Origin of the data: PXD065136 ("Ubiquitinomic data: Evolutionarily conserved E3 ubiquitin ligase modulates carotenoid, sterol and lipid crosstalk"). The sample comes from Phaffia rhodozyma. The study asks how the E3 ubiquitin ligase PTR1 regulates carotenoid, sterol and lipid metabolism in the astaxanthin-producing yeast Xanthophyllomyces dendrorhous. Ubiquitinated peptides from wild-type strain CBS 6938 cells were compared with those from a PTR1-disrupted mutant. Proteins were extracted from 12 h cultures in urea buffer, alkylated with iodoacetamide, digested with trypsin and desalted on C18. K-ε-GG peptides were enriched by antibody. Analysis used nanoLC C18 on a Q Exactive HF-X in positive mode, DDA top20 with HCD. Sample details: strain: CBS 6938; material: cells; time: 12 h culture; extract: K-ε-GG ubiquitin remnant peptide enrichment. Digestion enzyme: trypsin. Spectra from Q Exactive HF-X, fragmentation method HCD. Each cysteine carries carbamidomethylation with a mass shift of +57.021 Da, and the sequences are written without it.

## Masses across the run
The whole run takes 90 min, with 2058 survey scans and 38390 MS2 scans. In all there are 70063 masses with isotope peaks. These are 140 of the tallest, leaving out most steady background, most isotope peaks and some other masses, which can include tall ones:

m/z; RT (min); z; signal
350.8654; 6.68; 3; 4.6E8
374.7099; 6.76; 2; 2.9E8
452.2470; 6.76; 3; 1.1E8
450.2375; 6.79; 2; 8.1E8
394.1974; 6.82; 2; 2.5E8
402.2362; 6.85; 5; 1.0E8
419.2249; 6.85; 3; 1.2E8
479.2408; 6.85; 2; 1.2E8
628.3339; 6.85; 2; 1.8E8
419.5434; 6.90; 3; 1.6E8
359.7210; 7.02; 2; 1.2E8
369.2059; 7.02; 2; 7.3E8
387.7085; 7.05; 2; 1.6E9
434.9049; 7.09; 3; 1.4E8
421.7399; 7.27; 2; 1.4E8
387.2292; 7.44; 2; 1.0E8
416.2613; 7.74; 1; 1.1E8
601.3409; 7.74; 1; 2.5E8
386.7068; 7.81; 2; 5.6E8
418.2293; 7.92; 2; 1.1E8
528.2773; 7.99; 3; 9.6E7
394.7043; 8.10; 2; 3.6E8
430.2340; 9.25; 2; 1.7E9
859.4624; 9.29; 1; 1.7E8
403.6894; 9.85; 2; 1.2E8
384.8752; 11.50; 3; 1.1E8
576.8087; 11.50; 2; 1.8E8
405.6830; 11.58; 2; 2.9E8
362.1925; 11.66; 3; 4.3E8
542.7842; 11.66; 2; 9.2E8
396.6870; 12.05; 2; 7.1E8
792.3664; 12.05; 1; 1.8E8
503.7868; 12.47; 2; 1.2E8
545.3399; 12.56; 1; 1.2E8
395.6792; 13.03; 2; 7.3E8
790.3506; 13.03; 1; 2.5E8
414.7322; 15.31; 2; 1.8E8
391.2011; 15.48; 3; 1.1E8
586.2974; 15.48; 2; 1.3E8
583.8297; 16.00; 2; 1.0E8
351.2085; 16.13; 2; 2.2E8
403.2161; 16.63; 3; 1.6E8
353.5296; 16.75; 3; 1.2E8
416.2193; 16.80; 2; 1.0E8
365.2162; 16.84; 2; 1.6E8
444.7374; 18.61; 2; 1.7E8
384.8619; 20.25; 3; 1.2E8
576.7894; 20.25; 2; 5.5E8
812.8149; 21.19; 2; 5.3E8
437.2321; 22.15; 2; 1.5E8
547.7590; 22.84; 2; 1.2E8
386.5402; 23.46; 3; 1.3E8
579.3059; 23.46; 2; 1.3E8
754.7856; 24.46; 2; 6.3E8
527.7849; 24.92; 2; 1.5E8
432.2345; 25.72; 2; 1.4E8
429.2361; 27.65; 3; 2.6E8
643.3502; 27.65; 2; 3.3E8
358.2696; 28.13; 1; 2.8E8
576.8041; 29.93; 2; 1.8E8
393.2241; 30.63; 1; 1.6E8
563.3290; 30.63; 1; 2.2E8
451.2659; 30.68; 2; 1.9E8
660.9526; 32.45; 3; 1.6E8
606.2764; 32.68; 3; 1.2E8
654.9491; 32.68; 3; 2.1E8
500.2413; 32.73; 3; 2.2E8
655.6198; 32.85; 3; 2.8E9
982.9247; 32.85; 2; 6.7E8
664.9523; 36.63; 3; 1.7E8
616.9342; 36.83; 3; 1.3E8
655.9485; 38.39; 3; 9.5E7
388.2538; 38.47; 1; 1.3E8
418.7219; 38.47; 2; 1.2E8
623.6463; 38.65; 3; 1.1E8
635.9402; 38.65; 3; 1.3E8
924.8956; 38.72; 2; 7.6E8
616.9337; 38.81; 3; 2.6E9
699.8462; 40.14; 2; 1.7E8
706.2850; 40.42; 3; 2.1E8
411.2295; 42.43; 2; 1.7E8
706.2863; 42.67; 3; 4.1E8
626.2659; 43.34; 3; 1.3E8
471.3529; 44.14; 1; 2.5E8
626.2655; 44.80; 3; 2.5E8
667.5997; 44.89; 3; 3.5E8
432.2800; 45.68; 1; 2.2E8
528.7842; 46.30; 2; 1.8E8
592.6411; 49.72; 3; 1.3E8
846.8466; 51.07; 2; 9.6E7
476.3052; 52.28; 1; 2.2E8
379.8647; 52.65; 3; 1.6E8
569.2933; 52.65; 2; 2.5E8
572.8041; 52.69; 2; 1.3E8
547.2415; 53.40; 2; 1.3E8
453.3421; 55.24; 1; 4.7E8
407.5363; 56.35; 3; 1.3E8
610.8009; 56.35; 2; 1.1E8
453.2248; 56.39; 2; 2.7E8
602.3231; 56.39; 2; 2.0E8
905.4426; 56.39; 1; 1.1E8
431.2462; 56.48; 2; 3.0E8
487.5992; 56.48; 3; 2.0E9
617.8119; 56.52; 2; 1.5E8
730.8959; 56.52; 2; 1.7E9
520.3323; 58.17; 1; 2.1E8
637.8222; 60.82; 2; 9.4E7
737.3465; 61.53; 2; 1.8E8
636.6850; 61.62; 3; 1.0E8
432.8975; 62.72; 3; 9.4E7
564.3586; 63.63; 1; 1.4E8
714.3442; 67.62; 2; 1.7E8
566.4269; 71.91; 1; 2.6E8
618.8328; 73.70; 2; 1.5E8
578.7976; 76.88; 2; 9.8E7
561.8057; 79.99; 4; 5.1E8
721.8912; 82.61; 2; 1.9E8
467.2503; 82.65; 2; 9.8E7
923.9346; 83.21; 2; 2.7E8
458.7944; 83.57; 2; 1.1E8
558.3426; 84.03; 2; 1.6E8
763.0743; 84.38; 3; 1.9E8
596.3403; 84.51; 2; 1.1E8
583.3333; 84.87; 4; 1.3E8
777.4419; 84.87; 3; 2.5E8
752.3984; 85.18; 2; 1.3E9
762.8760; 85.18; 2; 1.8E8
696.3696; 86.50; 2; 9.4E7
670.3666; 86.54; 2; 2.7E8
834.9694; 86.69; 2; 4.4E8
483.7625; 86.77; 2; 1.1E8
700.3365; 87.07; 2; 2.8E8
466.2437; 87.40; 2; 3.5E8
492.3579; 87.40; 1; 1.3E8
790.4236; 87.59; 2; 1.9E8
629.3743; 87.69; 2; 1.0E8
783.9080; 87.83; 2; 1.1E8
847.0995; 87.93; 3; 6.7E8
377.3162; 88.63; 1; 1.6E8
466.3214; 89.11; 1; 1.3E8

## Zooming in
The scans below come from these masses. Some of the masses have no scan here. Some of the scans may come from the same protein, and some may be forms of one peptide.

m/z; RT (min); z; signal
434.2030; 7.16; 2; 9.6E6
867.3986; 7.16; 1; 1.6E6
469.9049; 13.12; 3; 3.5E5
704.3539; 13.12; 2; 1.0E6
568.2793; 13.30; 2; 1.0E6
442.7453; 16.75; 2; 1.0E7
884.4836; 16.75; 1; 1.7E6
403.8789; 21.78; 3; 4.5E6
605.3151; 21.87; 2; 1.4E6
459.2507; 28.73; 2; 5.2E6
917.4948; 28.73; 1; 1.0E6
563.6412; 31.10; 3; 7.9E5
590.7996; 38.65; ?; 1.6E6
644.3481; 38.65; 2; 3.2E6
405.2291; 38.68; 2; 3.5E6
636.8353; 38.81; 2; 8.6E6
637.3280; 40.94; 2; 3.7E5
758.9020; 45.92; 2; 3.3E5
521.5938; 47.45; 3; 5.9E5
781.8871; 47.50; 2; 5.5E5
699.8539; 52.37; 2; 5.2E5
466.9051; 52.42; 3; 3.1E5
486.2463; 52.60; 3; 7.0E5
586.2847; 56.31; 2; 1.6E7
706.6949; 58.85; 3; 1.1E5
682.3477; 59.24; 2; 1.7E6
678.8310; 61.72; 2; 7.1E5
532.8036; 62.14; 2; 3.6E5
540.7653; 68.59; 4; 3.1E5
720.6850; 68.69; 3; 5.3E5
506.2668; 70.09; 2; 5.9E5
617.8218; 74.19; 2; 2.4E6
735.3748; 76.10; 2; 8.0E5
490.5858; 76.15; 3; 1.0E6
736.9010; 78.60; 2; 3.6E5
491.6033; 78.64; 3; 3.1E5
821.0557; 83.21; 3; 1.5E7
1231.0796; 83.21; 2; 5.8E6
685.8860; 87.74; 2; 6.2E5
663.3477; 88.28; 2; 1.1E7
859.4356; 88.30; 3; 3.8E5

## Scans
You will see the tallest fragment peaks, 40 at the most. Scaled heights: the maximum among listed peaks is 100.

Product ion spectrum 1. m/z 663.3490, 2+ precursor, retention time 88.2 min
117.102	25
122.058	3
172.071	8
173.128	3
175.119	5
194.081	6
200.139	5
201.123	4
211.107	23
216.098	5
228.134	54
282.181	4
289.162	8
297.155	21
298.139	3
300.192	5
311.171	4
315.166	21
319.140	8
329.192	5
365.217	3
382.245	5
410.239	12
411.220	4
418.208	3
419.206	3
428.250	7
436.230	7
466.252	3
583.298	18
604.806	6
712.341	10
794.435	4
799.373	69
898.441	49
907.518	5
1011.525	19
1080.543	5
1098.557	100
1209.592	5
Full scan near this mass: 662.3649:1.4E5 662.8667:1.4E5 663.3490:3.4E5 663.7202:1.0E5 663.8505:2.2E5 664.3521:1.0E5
Best match: VQSLVSEFFGGR, 99%
Source protein: non-chaperonin molecular chaperone ATPase (A0A0F7ST05, Phaffia rhodozyma)
Peak assignments: 173.128 int(SL-CO), 175.119 y1, 200.139 a2, 201.123 int(SL), 211.107 b2-NH3, 216.098 int(QS), 228.134 b2, 282.181 int(SLV-H2O), 289.162 y3, 297.155 b3-H2O, 298.139 b3-NH3, 300.192 int(SLV), 315.166 b3, 410.239 b4-H2O, 411.220 b4-NH3, 419.206 y4-NH3, 428.250 b4, 436.230 y4, 583.298 y5, 604.806 y11-H2O 2+, 712.341 y6, 799.373 y7, 898.441 y8, 1011.525 y9, 1080.543 y10-H2O, 1098.557 y10, 1209.592 y11-NH3

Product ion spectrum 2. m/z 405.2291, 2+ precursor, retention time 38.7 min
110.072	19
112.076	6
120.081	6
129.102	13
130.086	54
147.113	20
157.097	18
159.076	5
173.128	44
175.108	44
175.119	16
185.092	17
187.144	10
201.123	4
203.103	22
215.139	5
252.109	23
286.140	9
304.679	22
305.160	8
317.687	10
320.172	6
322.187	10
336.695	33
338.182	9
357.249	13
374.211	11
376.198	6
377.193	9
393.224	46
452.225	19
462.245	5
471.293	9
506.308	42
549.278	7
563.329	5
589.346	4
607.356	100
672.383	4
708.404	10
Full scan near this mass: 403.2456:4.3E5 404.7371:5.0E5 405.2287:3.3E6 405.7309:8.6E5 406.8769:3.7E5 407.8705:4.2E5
Best match: TTFTIAR, 85%
Source protein: Proteins containing armadillo/beta-catenin-like repeat (A0A0F7SSJ5, Phaffia rhodozyma)
Peak assignments: 120.081 imm(F), 175.108 a2, 175.119 y1, 185.092 b2-H2O, 203.103 b2, 589.346 y5-H2O, 607.356 y5, 708.404 y6

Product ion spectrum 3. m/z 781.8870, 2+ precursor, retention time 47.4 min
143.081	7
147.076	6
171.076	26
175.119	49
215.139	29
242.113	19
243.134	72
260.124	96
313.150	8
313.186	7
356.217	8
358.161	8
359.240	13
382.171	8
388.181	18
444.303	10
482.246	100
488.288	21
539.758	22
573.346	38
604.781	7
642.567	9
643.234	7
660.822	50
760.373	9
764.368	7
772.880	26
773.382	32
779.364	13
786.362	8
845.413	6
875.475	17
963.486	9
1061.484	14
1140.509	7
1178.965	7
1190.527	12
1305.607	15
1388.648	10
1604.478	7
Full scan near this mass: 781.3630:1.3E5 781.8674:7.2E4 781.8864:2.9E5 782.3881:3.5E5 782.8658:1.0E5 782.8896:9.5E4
Best match: LEIEDTSSDELRR, 99%
Source protein: non-chaperonin molecular chaperone ATPase (A0A0F7ST05, Phaffia rhodozyma)
Peak assignments: 175.119 y1, 215.139 a2, 243.134 b2, 356.217 b3, 358.161 int(IED), 444.303 y3, 482.246 y8 2+, 539.758 y9 2+, 573.346 y4, 660.822 y11 2+, 772.880 parent-H2O 2+, 773.382 parent-H2O 2+ isotope, 845.413 y7-NH3, 963.486 y8, 1061.484 y9-NH3, 1190.527 y10-NH3, 1388.648 b12

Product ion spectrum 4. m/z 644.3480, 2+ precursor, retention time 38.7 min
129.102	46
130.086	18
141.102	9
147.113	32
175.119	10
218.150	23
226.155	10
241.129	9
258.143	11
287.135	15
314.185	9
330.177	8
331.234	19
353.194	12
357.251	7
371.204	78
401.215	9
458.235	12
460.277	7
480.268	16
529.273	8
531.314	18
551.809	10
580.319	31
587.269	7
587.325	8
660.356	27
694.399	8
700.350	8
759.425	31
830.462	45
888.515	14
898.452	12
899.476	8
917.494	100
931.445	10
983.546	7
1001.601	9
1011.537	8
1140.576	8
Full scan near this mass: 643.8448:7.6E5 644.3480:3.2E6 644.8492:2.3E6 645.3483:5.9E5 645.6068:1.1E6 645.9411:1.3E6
Best match: GAK(+114.04)SAVEAELAK, 99%
Source protein: non-chaperonin molecular chaperone ATPase (A0A0F7ST05, Phaffia rhodozyma)
Peak assignments: 129.102 y1-H2O, 130.086 y1-NH3, 147.113 y1, 218.150 y2, 258.143 int(SAV), 314.185 int(AK(+114.04)), 330.177 int(K(+114.04)S), 331.234 y3, 353.194 b3-H2O, 371.204 b3, 401.215 int(AK(+114.04)S), 458.235 b4, 460.277 y4, 529.273 b5, 531.314 y5, 580.319 y10 2+, 660.356 y6, 759.425 y7, 830.462 y8, 899.476 y9-H2O, 917.494 y9

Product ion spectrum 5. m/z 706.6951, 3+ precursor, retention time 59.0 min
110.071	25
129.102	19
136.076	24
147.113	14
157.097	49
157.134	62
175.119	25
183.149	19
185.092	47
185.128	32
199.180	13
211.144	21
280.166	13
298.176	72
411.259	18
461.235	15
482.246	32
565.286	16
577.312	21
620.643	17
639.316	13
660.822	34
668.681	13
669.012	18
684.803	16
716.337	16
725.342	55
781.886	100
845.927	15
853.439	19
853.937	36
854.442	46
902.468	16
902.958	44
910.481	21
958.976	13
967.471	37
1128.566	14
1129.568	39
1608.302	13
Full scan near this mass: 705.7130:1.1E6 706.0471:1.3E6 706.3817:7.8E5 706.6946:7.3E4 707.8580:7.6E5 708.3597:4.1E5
Relative to scan 3, the neutral mass is about 555.30 Da heavier. Recurring here: that scan's y1, y8 2+ and y11 2+.
Best match: ALEK(+114.04)LEIEDTSSDELRR, 90%
Source protein: non-chaperonin molecular chaperone ATPase (A0A0F7ST05, Phaffia rhodozyma)
Peak assignments: 157.134 a2, 175.119 y1, 185.128 b2, 482.246 y8 2+, 660.822 y11 2+, 716.337 y12-H2O 2+, 725.342 y12 2+, 781.886 y13 2+, 902.958 y14 2+, 967.471 y15 2+
Probable second peptide in the scan: SPLLPTHLQPNQQTVDQAK/3 at m/z 705.71, with 147.113 y1, 185.092 b2, 298.176 b3, 411.259 b4, 461.235 y4, 1128.566 y10

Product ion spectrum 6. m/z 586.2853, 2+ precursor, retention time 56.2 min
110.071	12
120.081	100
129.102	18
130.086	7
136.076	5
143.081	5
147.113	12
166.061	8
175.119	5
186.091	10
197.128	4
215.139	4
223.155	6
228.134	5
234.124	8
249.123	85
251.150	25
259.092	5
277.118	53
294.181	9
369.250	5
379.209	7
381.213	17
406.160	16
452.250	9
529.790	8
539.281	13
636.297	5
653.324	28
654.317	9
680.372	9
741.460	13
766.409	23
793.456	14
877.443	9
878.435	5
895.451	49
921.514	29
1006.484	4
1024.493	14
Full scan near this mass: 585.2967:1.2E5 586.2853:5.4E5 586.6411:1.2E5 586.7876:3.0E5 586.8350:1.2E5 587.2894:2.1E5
Best match: FEEINSASFK, 99%
Source protein: non-chaperonin molecular chaperone ATPase (A0A0F7ST05, Phaffia rhodozyma)
Peak assignments: 120.081 imm(F), 129.102 y1-H2O, 130.086 y1-NH3, 147.113 y1, 228.134 int(IN), 249.123 a2, 259.092 int(EE), 277.118 b2, 294.181 y2, 381.213 y3, 406.160 b3, 452.250 y4, 539.281 y5, 636.297 y6-NH3, 653.324 y6, 766.409 y7, 877.443 y8-H2O, 895.451 y8, 1006.484 y9-H2O, 1024.493 y9

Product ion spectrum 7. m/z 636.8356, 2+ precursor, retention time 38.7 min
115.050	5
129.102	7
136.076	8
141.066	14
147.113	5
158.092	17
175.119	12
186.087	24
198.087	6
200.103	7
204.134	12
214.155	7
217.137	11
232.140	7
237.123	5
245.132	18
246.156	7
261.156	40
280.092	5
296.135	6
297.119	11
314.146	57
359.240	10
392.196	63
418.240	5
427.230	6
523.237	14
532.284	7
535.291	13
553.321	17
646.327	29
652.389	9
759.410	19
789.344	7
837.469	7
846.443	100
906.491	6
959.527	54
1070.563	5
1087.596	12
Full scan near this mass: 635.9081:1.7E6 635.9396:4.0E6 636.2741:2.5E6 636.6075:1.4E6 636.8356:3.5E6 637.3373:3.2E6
Best match: NAQISINNSVGR, 99%
Source protein: non-chaperonin molecular chaperone ATPase (A0A0F7ST05, Phaffia rhodozyma)
Peak assignments: 158.092 a2, 175.119 y1, 186.087 b2, 200.103 int(AQ), 232.140 y2, 296.135 b3-H2O, 297.119 b3-NH3, 314.146 b3, 418.240 y4, 427.230 b4, 532.284 y5, 535.291 y10-H2O 2+, 646.327 y6, 759.410 y7, 846.443 y8, 959.527 y9, 1070.563 y10-NH3

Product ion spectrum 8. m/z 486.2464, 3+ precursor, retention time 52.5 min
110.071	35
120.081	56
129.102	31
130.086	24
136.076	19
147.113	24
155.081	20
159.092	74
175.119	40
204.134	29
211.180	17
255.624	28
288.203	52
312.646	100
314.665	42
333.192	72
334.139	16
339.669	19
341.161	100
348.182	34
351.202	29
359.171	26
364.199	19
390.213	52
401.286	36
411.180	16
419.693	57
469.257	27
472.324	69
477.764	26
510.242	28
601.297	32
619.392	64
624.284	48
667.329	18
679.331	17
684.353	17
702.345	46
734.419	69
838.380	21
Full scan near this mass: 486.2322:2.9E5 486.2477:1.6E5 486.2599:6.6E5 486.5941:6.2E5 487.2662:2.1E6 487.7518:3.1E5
Best match: VPGCK(+114.04)VTSYFGK, 99%
Source protein: NEDD8-activating enzyme E1 catalytic subunit (A0A0F7SEI5, Phaffia rhodozyma)
Peak assignments: 120.081 imm(F), 129.102 y1-H2O, 130.086 y1-NH3, 136.076 imm(Y), 147.113 y1, 204.134 y2, 333.192 y3-H2O, 351.202 y3, 601.297 y5, 679.331 y11 2+, 702.345 y6
Probable second peptide in the scan: TRHDNVDFAIIR/3 at m/z 486.26, with 175.119 y1, 288.203 y2, 401.286 y3, 472.324 y4, 510.242 b4, 619.392 y5, 624.284 b5, 734.419 y6, 838.380 b7

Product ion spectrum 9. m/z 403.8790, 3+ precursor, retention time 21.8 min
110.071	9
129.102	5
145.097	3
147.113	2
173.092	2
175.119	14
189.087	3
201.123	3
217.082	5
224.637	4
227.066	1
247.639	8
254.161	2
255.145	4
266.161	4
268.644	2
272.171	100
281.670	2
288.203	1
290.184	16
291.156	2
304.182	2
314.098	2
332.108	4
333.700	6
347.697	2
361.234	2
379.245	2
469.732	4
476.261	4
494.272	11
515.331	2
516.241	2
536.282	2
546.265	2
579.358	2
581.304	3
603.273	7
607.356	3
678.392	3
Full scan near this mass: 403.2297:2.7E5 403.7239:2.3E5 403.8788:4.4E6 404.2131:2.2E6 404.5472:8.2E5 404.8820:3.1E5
Best match: HKLDISEDPR, 99%
Source protein: non-chaperonin molecular chaperone ATPase (A0A0F7ST05, Phaffia rhodozyma)
Peak assignments: 110.071 imm(H), 175.119 y1, 189.087 int(SE-CO), 201.123 int(IS), 217.082 int(SE), 247.639 b4 2+, 254.161 y2-H2O, 255.145 y2-NH3, 266.161 b2, 272.171 y2, 304.182 b5 2+, 314.098 int(SED-H2O), 332.108 int(SED), 347.697 b6 2+, 361.234 b3-H2O, 379.245 b3, 469.732 b8 2+, 476.261 b4-H2O, 494.272 b4, 516.241 y4, 579.358 a5, 603.273 y5, 607.356 b5

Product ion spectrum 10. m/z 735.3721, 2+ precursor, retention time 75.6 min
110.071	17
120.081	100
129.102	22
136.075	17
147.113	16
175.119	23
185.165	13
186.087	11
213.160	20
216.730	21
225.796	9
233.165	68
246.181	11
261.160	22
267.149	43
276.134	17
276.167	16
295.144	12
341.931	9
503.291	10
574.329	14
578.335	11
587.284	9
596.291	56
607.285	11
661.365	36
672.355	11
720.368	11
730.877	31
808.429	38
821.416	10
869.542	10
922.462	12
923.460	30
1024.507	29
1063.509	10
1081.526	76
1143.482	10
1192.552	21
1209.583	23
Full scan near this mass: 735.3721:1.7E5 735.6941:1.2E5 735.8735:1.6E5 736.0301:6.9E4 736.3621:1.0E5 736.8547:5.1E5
Best match: LFQGTDFSANITR, 99%
Source protein: non-chaperonin molecular chaperone ATPase (A0A0F7ST05, Phaffia rhodozyma)
Peak assignments: 120.081 imm(F), 175.119 y1, 186.087 int(QG), 233.165 a2, 261.160 b2, 276.134 int(FQ), 276.167 y2, 503.291 y4, 574.329 y5, 596.291 y11-H2O 2+, 661.365 y6, 808.429 y7, 923.460 y8, 1024.507 y9, 1063.509 y10-H2O, 1081.526 y10, 1192.552 y11-NH3, 1209.583 y11

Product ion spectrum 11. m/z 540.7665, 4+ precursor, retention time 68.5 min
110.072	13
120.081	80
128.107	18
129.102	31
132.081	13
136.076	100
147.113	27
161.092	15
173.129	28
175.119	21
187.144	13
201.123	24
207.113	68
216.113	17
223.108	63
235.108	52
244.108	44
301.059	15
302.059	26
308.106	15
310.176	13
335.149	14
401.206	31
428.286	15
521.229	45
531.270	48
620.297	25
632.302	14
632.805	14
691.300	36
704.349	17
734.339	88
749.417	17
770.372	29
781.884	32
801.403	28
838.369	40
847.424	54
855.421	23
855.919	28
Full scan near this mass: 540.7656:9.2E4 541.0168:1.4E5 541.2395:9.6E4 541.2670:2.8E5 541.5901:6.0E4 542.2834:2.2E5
Best match: VTSYFGK(+114.04)IQDHPESFYK, 90%
Source protein: NEDD8-activating enzyme E1 catalytic subunit (A0A0F7SEI5, Phaffia rhodozyma)
Peak assignments: 110.072 imm(H), 120.081 imm(F), 129.102 y1-H2O, 136.076 imm(Y), 147.113 y1, 173.129 a2, 201.123 b2, 310.176 y2, 632.302 y10 2+, 632.805 y10 2+ isotope, 770.372 y6, 781.884 y12 2+, 855.421 y13 2+, 855.919 y13 2+ isotope

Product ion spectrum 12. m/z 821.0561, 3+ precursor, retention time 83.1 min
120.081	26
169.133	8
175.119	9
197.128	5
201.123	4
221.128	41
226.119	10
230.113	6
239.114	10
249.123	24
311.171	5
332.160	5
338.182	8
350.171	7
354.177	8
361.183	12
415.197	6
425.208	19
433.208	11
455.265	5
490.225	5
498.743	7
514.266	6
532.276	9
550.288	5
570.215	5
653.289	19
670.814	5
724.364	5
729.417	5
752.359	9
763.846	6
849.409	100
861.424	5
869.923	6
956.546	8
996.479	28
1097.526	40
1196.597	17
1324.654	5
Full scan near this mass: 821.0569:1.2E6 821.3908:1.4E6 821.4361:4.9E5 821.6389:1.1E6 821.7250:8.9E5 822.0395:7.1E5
Best match: TFTTVEDNQTQVTFPVYEGER, 99%
Source protein: non-chaperonin molecular chaperone ATPase (A0A0F7ST05, Phaffia rhodozyma)
Peak assignments: 120.081 imm(F), 169.133 int(PV-CO), 175.119 y1, 197.128 int(PV), 201.123 int(TV), 221.128 a2, 230.113 int(QT), 249.123 b2, 332.160 b3-H2O, 350.171 b3, 361.183 y3, 425.208 y7 2+, 433.208 b4-H2O, 490.225 y4, 498.743 y8 2+, 532.276 b5-H2O, 550.288 b5, 653.289 y5, 752.359 y6, 849.409 y7, 996.479 y8, 1097.526 y9, 1196.597 y10, 1324.654 y11

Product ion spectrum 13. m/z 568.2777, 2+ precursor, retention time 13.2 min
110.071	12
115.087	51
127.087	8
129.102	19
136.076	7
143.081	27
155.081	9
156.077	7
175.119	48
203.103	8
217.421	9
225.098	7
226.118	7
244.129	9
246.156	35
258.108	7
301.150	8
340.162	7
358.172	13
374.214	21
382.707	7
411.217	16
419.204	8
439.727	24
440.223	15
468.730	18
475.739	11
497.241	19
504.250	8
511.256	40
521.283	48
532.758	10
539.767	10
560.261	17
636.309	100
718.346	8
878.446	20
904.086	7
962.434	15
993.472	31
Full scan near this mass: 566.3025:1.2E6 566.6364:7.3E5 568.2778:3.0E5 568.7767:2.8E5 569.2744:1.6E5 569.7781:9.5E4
Best match: AADK(+114.04)DFQAR, 99%
Source protein: non-chaperonin molecular chaperone ATPase (A0A0F7ST05, Phaffia rhodozyma)
Peak assignments: 115.087 a2, 143.081 b2, 175.119 y1, 246.156 y2, 258.108 b3, 358.172 int(DK(+114.04)), 374.214 y3, 439.727 y6 2+, 497.241 y7 2+, 521.283 y4, 532.758 y8 2+, 636.309 y5, 878.446 y6, 993.472 y7

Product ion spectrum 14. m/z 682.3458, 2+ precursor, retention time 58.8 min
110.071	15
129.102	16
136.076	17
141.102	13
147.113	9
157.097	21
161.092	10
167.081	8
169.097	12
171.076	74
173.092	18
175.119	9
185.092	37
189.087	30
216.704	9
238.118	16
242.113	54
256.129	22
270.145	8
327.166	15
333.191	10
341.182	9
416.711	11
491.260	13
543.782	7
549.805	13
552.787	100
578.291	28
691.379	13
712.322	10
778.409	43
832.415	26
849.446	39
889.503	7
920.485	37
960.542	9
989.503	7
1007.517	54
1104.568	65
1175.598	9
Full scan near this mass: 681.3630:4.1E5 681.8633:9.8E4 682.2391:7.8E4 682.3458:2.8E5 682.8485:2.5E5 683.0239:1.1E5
Best match: TSAPSAASLSGTWK, 99%
Source protein: Transcriptional coactivator (A0A0F7SX85, Phaffia rhodozyma)
Peak assignments: 129.102 y1-H2O, 141.102 int(AP-CO), 147.113 y1, 157.097 int(PS-CO), 161.092 a2, 167.081 int(PS-H2O), 169.097 int(AP), 171.076 b2-H2O, 185.092 int(PS), 189.087 b2, 238.118 int(SAP-H2O), 242.113 b3-H2O, 256.129 int(SAP), 327.166 int(APSA), 333.191 y2, 416.711 y8-NH3 2+, 491.260 y4, 543.782 y11-H2O 2+, 552.787 y11 2+, 578.291 y5, 691.379 y6, 778.409 y7, 832.415 y8-NH3, 849.446 y8, 920.485 y9, 989.503 y10-H2O, 1007.517 y10, 1104.568 y11, 1175.598 y12

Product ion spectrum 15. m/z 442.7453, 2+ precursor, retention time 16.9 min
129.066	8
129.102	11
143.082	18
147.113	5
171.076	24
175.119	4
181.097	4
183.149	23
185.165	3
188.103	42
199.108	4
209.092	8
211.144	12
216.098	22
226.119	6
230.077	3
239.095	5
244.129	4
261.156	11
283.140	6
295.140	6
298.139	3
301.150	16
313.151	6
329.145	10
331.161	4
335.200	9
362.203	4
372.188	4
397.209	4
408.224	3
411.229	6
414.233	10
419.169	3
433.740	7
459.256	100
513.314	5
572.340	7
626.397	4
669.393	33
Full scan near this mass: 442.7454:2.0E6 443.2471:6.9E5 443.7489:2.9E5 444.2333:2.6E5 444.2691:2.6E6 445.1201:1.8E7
Best match: NTPIPTNK, 99%
Source protein: non-chaperonin molecular chaperone ATPase (A0A0F7ST05, Phaffia rhodozyma)
Peak assignments: 129.102 y1-H2O, 147.113 y1, 181.097 int(TP-H2O), 183.149 int(PI-CO), 188.103 a2, 199.108 int(TP), 211.144 int(PI), 216.098 b2, 244.129 y2-NH3, 261.156 y2, 295.140 b3-H2O, 313.151 b3, 335.200 y6 2+, 362.203 y3, 408.224 b4-H2O, 433.740 parent-H2O 2+, 459.256 y4, 572.340 y5, 669.393 y6

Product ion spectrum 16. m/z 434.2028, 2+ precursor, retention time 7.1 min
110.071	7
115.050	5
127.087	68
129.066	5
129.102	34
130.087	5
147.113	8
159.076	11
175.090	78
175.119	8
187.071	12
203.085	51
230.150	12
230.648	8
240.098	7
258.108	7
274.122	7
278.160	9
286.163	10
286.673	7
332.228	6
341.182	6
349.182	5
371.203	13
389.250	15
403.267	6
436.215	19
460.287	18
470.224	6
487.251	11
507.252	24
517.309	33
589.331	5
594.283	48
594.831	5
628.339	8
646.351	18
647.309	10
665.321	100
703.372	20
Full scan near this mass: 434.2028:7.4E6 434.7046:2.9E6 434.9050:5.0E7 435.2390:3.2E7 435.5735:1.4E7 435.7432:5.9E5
Best match: AMASASSSR, 99%
Source protein: non-chaperonin molecular chaperone ATPase (A0A0F7ST05, Phaffia rhodozyma)
Peak assignments: 159.076 int(AS), 175.090 a2, 175.119 y1, 203.085 b2, 274.122 b3, 349.182 y3, 436.215 y4, 507.252 y5, 594.283 y6, 647.309 y7-H2O, 665.321 y7

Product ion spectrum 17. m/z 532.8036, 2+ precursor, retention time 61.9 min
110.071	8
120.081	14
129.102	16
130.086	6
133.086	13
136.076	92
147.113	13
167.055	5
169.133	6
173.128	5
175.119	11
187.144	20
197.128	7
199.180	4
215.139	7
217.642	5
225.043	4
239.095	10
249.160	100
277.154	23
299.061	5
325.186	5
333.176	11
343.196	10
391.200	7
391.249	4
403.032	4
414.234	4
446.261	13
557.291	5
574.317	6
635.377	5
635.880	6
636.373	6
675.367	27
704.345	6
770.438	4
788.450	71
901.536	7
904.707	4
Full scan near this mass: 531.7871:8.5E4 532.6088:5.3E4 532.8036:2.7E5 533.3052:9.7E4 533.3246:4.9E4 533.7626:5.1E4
Best match: YILTQLGEK, 99%
Source protein: Myosin regulatory light chain cdc4 (A0A0F7SI73, Phaffia rhodozyma)
Peak assignments: 129.102 y1-H2O, 130.086 y1-NH3, 136.076 imm(Y), 147.113 y1, 187.144 int(LT-CO), 197.128 int(LT-H2O), 215.139 int(LT), 249.160 a2, 277.154 b2, 325.186 int(LTQ-H2O), 333.176 y3, 343.196 int(LTQ), 446.261 y4, 557.291 y5-NH3, 574.317 y5, 675.367 y6, 770.438 y7-H2O, 788.450 y7, 901.536 y8

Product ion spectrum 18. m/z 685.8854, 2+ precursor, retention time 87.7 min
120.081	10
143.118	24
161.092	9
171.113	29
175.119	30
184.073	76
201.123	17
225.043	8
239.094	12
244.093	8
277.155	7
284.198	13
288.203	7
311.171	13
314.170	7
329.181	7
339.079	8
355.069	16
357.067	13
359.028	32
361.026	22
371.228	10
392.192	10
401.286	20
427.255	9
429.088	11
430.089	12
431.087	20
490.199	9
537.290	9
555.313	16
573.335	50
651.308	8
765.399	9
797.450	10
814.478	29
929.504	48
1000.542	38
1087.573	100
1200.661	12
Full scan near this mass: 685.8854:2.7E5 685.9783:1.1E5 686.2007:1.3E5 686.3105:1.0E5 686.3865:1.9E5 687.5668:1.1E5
Best match: GLISADQLGDLLR, 99%
Source protein: Myosin regulatory light chain cdc4 (A0A0F7SI73, Phaffia rhodozyma)
Peak assignments: 143.118 a2, 171.113 b2, 175.119 y1, 201.123 int(IS), 244.093 int(DQ), 284.198 b3, 288.203 y2, 371.228 b4, 401.286 y3, 573.335 y5, 797.450 y7-NH3, 814.478 y7, 929.504 y8, 1000.542 y9, 1087.573 y10, 1200.661 y11

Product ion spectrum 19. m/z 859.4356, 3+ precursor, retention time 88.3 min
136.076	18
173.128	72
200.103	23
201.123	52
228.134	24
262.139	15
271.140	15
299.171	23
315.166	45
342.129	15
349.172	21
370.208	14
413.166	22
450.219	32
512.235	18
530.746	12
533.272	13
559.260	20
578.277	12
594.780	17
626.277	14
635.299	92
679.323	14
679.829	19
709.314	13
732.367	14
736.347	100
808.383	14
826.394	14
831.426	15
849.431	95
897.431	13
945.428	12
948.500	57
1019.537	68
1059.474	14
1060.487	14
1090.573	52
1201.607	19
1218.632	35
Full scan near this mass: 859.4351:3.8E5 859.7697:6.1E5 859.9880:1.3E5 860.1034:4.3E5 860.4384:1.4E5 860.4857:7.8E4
Best match: SINPDEAVAYGAAVQAAVLTGQTSDK, 99%
Source protein: non-chaperonin molecular chaperone ATPase (A0A0F7ST05, Phaffia rhodozyma)
Peak assignments: 136.076 imm(Y), 173.128 a2, 200.103 int(QA), 201.123 b2, 228.134 int(IN), 262.139 y2, 271.140 int(QAA), 299.171 int(AVQ), 315.166 b3, 342.129 int(PDE), 349.172 y3, 370.208 int(AAVQ), 413.166 int(PDEA), 450.219 y4, 512.235 int(PDEAV), 578.277 y5, 635.299 y6, 709.314 b7-H2O, 736.347 y7, 808.383 b8-H2O, 826.394 b8, 831.426 y8-H2O, 849.431 y8, 897.431 b9, 948.500 y9, 1019.537 y10, 1060.487 b10, 1090.573 y11, 1201.607 y12-NH3, 1218.632 y12

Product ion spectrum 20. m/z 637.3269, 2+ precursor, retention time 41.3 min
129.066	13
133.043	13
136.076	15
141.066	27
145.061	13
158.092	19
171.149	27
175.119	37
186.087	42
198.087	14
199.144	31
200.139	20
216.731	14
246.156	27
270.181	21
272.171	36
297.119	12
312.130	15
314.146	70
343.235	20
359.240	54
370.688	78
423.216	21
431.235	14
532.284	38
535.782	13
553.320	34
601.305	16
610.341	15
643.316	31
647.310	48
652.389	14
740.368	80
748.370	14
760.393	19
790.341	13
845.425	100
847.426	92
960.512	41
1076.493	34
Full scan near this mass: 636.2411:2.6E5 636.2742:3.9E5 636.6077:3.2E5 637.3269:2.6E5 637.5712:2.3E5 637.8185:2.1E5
Compared with scan 7, the neutral mass is about 0.98 Da heavier. Recurring here: scan 7's b2, b3, y1 and y5. Moved by the same mass: scan 7's y6 to 647.310, y7 to 760.393, y8 to 847.426, y9 to 960.512.
Best match: NAQISIN(+0.98)NSVGR, 98%
Source protein: non-chaperonin molecular chaperone ATPase (A0A0F7ST05, Phaffia rhodozyma)
Peak assignments: 158.092 a2, 175.119 y1, 186.087 b2, 297.119 b3-NH3, 314.146 b3, 532.284 y5, 535.782 y10-H2O 2+, 647.310 y6, 760.393 y7, 847.426 y8, 960.512 y9

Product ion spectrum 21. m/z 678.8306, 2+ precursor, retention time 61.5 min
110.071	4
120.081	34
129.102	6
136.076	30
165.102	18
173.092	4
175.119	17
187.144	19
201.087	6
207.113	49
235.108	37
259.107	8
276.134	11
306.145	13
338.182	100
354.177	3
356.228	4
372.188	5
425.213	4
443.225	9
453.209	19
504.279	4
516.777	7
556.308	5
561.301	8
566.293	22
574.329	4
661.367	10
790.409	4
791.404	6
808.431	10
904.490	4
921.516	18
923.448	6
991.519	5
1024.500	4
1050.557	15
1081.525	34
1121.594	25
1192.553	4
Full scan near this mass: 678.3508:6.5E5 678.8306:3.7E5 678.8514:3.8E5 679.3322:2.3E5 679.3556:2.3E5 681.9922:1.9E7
Compared with scan 10, this peptide measures about 113.08 Da lighter. Shared peaks include that scan's y1, y5, y6, y7, y8, y9 and y10.
Best match: FQGTDFSANITR, 99%
Source protein: non-chaperonin molecular chaperone ATPase (A0A0F7ST05, Phaffia rhodozyma)
Peak assignments: 120.081 imm(F), 175.119 y1, 259.107 b2-NH3, 276.134 b2, 306.145 int(FSA), 574.329 y5, 661.367 y6, 791.404 y7-NH3, 808.431 y7, 923.448 y8, 1024.500 y9, 1081.525 y10, 1192.553 y11-NH3

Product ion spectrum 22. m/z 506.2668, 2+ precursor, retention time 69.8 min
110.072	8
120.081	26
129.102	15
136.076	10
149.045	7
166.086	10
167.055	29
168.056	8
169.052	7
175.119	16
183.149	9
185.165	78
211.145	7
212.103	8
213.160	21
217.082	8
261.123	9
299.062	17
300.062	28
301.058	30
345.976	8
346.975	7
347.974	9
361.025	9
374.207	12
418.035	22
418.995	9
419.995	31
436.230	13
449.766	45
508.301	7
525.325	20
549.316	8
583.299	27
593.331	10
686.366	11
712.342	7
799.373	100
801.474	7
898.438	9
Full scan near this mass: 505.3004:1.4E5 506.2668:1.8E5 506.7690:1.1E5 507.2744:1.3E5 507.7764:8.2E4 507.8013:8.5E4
Compared with scan 1, this peptide measures about 314.16 Da lighter. Recurring here: scan 1's y1, y4, y5, y6, y7 and y8.
Best match: LVSEFFGGR, 99%
Source protein: non-chaperonin molecular chaperone ATPase (A0A0F7ST05, Phaffia rhodozyma)
Peak assignments: 120.081 imm(F), 175.119 y1, 185.165 a2, 213.160 b2, 217.082 int(SE), 436.230 y4, 583.299 y5, 712.342 y6, 799.373 y7, 898.438 y8

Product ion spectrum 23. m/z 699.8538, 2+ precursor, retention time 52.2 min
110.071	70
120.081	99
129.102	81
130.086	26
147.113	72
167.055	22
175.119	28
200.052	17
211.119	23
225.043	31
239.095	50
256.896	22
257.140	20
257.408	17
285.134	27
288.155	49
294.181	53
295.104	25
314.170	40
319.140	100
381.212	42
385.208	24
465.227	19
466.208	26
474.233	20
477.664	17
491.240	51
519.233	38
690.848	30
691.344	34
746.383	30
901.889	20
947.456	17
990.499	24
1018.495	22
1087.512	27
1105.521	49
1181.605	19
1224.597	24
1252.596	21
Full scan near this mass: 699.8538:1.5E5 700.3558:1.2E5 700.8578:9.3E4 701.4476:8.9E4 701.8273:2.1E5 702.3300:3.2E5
Compared with scan 6, this peptide measures about 227.14 Da heavier. Shared peaks include that scan's y1, y2 and y3.
Best match: ARFEEINSASFK, 90%
Source protein: non-chaperonin molecular chaperone ATPase (A0A0F7ST05, Phaffia rhodozyma)
Peak assignments: 120.081 imm(F), 129.102 y1-H2O, 130.086 y1-NH3, 147.113 y1, 211.119 b2-NH3, 294.181 y2, 381.212 y3, 465.227 b8-H2O 2+, 474.233 b8 2+, 690.848 parent-H2O 2+, 691.344 parent-NH3 2+, 746.383 b6, 947.456 b8, 990.499 a9, 1018.495 b9, 1087.512 b10-H2O, 1105.521 b10, 1224.597 a11, 1252.596 b11

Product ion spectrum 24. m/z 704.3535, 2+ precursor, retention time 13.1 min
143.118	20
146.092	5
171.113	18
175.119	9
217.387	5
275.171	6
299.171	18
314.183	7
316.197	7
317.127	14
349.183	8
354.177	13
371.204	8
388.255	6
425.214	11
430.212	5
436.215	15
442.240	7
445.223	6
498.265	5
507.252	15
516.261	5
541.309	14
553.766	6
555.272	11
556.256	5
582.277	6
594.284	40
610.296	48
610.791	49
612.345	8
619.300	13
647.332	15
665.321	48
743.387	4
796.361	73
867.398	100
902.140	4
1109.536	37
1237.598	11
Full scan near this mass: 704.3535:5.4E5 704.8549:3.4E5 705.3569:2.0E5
Against scan 16, the neutral mass is about 540.30 Da heavier. The peaks in common include scan 16's y1, y3, y4, y5, y6 and y7. Shifted by that mass: that scan's b2 to 743.387 (b6 here).
Best match: AVQK(+114.04)AMASASSSR, 99%
Source protein: non-chaperonin molecular chaperone ATPase (A0A0F7ST05, Phaffia rhodozyma)
Peak assignments: 143.118 a2, 171.113 b2, 175.119 y1, 299.171 b3, 314.183 int(K(+114.04)A), 349.183 y3, 371.204 int(QK(+114.04)), 436.215 y4, 442.240 int(QK(+114.04)A), 445.223 int(K(+114.04)AM), 507.252 y5, 516.261 int(K(+114.04)AMA), 541.309 b4, 555.272 y10 2+, 594.284 y6, 610.296 y11-H2O 2+, 610.791 y11-NH3 2+, 612.345 b5, 619.300 y11 2+, 665.321 y7, 743.387 b6, 796.361 y8, 867.398 y9, 1109.536 y10, 1237.598 y11

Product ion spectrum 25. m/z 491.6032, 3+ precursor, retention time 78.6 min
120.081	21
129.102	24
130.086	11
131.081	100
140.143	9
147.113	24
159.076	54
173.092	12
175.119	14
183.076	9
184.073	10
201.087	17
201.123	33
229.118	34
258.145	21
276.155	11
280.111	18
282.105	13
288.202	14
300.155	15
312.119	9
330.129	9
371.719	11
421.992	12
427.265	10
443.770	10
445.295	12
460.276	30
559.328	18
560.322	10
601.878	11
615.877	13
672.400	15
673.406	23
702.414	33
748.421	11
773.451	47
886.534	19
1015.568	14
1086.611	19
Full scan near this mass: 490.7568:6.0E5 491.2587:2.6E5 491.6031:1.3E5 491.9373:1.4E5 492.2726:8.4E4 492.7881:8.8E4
Best match: SAVEAELAK(+114.04)ALEK, 99%
Source protein: non-chaperonin molecular chaperone ATPase (A0A0F7ST05, Phaffia rhodozyma)
Peak assignments: 129.102 y1-H2O, 130.086 y1-NH3, 131.081 a2, 147.113 y1, 159.076 b2, 173.092 int(EA-CO), 183.076 int(EA-H2O), 201.087 int(EA), 201.123 int(VE-CO), 229.118 int(VE), 258.145 b3, 276.155 y2, 300.155 int(AVE), 312.119 int(EAE-H2O), 330.129 int(EAE), 427.265 int(LAK(+114.04)), 443.770 y7 2+, 460.276 y4, 702.414 y5, 773.451 y6, 886.534 y7, 1015.568 y8, 1086.611 y9

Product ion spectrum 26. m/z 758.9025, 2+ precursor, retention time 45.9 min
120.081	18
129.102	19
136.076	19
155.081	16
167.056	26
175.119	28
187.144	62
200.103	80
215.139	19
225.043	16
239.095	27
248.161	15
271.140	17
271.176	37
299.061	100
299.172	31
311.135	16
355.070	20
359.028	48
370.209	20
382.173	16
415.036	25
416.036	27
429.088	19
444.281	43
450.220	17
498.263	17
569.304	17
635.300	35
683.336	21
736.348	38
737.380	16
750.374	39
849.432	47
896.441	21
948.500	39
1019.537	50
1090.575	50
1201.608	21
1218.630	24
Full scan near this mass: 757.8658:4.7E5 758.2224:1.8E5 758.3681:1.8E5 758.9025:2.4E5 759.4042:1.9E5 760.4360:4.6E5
Compared with scan 19, the neutral mass is about 1059.49 Da lighter. Shared peaks include scan 19's y4, y6, y7, y8, y9, y10, y11 and y12.
Best match: GAAVQAAVLTGQTSDK, 99%
Source protein: non-chaperonin molecular chaperone ATPase (A0A0F7ST05, Phaffia rhodozyma)
Peak assignments: 129.102 y1-H2O, 187.144 int(LT-CO), 200.103 b3, 215.139 int(LT), 271.140 int(QAA), 271.176 a4, 299.172 b4, 370.209 int(AAVQ), 450.220 y4, 498.263 b6, 569.304 b7, 635.300 y6, 736.348 y7, 849.432 y8, 948.500 y9, 1019.537 y10, 1090.575 y11, 1201.608 y12-NH3, 1218.630 y12

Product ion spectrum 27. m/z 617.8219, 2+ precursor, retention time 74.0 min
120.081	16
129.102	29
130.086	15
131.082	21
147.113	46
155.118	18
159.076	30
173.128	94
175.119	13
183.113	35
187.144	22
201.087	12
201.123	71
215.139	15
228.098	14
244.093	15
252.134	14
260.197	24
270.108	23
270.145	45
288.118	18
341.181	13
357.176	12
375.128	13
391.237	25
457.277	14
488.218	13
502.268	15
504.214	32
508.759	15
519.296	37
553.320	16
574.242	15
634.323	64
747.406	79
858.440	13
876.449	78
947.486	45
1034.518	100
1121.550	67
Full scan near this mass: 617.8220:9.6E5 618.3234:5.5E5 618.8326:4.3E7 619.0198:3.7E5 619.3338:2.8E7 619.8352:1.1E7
Best match: LSSAEIDQMIK, 99%
Source protein: non-chaperonin molecular chaperone ATPase (A0A0F7ST05, Phaffia rhodozyma)
Peak assignments: 129.102 y1-H2O, 130.086 y1-NH3, 131.082 int(SA-CO), 147.113 y1, 159.076 int(SA), 173.128 a2, 183.113 b2-H2O, 201.087 int(AE), 201.123 b2, 244.093 int(DQ), 260.197 y2, 270.108 int(SAE-H2O), 270.145 b3-H2O, 288.118 int(SAE), 341.181 b4-H2O, 357.176 int(IDQ), 391.237 y3, 488.218 int(IDQM), 502.268 y4-NH3, 508.759 y9-H2O 2+, 519.296 y4, 634.323 y5, 747.406 y6, 858.440 y7-H2O, 876.449 y7, 947.486 y8, 1034.518 y9, 1121.550 y10

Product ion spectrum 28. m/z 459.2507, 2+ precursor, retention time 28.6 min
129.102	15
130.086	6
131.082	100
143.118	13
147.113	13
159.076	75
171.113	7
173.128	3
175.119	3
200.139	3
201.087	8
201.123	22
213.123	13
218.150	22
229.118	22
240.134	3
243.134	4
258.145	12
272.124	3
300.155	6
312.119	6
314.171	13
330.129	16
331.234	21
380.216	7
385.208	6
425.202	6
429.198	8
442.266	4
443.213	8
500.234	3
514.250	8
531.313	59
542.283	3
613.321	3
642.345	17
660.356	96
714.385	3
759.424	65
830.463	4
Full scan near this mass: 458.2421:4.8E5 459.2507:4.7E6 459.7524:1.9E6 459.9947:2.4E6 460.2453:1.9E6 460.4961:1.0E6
Against scan 4, this peptide measures about 370.19 Da lighter. The peaks in common include that scan's y1, y2, y3, y5, y6, y7 and y8. Shifted by that mass: that scan's b5 to 159.076 (b2 here).
Best match: SAVEAELAK, 99%
Source protein: non-chaperonin molecular chaperone ATPase (A0A0F7ST05, Phaffia rhodozyma)
Peak assignments: 129.102 y1-H2O, 130.086 y1-NH3, 131.082 a2, 143.118 int(AV-CO), 147.113 y1, 159.076 b2, 171.113 int(AV), 200.139 y2-H2O, 201.087 int(EA), 201.123 y2-NH3, 218.150 y2, 229.118 int(VE), 240.134 b3-H2O, 243.134 int(EL), 258.145 b3, 300.155 int(AVE), 312.119 int(EAE-H2O), 314.171 int(AEL), 330.129 int(EAE), 331.234 y3, 380.216 y7 2+, 385.208 int(AELA), 429.198 int(VEAE), 442.266 y4-H2O, 443.213 int(EAEL), 531.313 y5, 642.345 y6-H2O, 660.356 y6, 759.424 y7, 830.463 y8

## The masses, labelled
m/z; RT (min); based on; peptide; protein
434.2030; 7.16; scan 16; AMASASSSR; non-chaperonin molecular chaperone ATPase (A0A0F7ST05)
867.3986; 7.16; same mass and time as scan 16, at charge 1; AMASASSSR; non-chaperonin molecular chaperone ATPase (A0A0F7ST05)
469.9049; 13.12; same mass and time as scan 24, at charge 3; AVQK(+114.04)AMASASSSR; non-chaperonin molecular chaperone ATPase (A0A0F7ST05)
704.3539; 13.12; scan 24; AVQK(+114.04)AMASASSSR; non-chaperonin molecular chaperone ATPase (A0A0F7ST05)
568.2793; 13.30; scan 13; AADK(+114.04)DFQAR; non-chaperonin molecular chaperone ATPase (A0A0F7ST05)
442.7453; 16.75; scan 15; NTPIPTNK; non-chaperonin molecular chaperone ATPase (A0A0F7ST05)
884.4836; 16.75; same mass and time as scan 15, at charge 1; NTPIPTNK; non-chaperonin molecular chaperone ATPase (A0A0F7ST05)
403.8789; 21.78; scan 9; HKLDISEDPR; non-chaperonin molecular chaperone ATPase (A0A0F7ST05)
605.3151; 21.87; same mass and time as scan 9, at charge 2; HKLDISEDPR; non-chaperonin molecular chaperone ATPase (A0A0F7ST05)
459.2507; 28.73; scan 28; SAVEAELAK; non-chaperonin molecular chaperone ATPase (A0A0F7ST05)
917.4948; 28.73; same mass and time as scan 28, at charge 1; SAVEAELAK; non-chaperonin molecular chaperone ATPase (A0A0F7ST05)
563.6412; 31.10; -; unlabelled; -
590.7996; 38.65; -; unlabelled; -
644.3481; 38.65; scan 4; GAK(+114.04)SAVEAELAK; non-chaperonin molecular chaperone ATPase (A0A0F7ST05)
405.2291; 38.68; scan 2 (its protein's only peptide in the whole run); TTFTIAR; Proteins containing armadillo/beta-catenin-like repeat (A0A0F7SSJ5) (rests on one peptide)
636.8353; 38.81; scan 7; NAQISINNSVGR; non-chaperonin molecular chaperone ATPase (A0A0F7ST05)
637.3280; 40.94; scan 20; NAQISIN(+0.98)NSVGR; non-chaperonin molecular chaperone ATPase (A0A0F7ST05)
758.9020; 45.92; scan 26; GAAVQAAVLTGQTSDK; non-chaperonin molecular chaperone ATPase (A0A0F7ST05)
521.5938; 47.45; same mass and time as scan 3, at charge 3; LEIEDTSSDELRR; non-chaperonin molecular chaperone ATPase (A0A0F7ST05)
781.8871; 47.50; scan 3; LEIEDTSSDELRR; non-chaperonin molecular chaperone ATPase (A0A0F7ST05)
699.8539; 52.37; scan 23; ARFEEINSASFK; non-chaperonin molecular chaperone ATPase (A0A0F7ST05)
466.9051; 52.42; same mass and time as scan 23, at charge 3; ARFEEINSASFK; non-chaperonin molecular chaperone ATPase (A0A0F7ST05)
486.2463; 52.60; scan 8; VPGCK(+114.04)VTSYFGK; NEDD8-activating enzyme E1 catalytic subunit (A0A0F7SEI5)
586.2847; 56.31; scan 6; FEEINSASFK; non-chaperonin molecular chaperone ATPase (A0A0F7ST05)
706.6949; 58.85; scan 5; ALEK(+114.04)LEIEDTSSDELRR; non-chaperonin molecular chaperone ATPase (A0A0F7ST05)
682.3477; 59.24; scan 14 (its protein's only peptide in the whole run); TSAPSAASLSGTWK; Transcriptional coactivator (A0A0F7SX85) (rests on one peptide)
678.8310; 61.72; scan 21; FQGTDFSANITR; non-chaperonin molecular chaperone ATPase (A0A0F7ST05)
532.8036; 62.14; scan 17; YILTQLGEK; Myosin regulatory light chain cdc4 (A0A0F7SI73)
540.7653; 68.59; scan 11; VTSYFGK(+114.04)IQDHPESFYK; NEDD8-activating enzyme E1 catalytic subunit (A0A0F7SEI5)
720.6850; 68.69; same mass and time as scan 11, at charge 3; VTSYFGK(+114.04)IQDHPESFYK; NEDD8-activating enzyme E1 catalytic subunit (A0A0F7SEI5)
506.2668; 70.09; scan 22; LVSEFFGGR; non-chaperonin molecular chaperone ATPase (A0A0F7ST05)
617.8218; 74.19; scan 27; LSSAEIDQMIK; non-chaperonin molecular chaperone ATPase (A0A0F7ST05)
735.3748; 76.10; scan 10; LFQGTDFSANITR; non-chaperonin molecular chaperone ATPase (A0A0F7ST05)
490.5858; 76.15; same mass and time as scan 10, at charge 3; LFQGTDFSANITR; non-chaperonin molecular chaperone ATPase (A0A0F7ST05)
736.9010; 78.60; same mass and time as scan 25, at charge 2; SAVEAELAK(+114.04)ALEK; non-chaperonin molecular chaperone ATPase (A0A0F7ST05)
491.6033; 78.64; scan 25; SAVEAELAK(+114.04)ALEK; non-chaperonin molecular chaperone ATPase (A0A0F7ST05)
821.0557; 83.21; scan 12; TFTTVEDNQTQVTFPVYEGER; non-chaperonin molecular chaperone ATPase (A0A0F7ST05)
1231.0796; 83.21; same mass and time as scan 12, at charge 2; TFTTVEDNQTQVTFPVYEGER; non-chaperonin molecular chaperone ATPase (A0A0F7ST05)
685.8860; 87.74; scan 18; GLISADQLGDLLR; Myosin regulatory light chain cdc4 (A0A0F7SI73)
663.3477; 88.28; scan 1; VQSLVSEFFGGR; non-chaperonin molecular chaperone ATPase (A0A0F7ST05)
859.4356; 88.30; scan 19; SINPDEAVAYGAAVQAAVLTGQTSDK; non-chaperonin molecular chaperone ATPase (A0A0F7ST05)

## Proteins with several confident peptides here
- Scans 1, 3, 4, 5, 6, 7, 9, 10, 12, 13, 15, 16, 19, 20, 21, 22, 23, 24, 25, 26, 27 and 28: 21 peptides of non-chaperonin molecular chaperone ATPase (A0A0F7ST05, Phaffia rhodozyma). These scans cover residues 253-262, 291-315, 350-361, 366-391, 421-428, 431-451, 502-524, 531-539, 569-597 and 605-617 of its 617 residues.
- Scans 8 and 11: 2 peptides of NEDD8-activating enzyme E1 catalytic subunit (A0A0F7SEI5, Phaffia rhodozyma). These scans cover residues 115-136 of its 430 residues.
- Scans 17 and 18: 2 peptides of Myosin regulatory light chain cdc4 (A0A0F7SI73, Phaffia rhodozyma). These scans cover residues 24-36 and 104-112 of its 145 residues.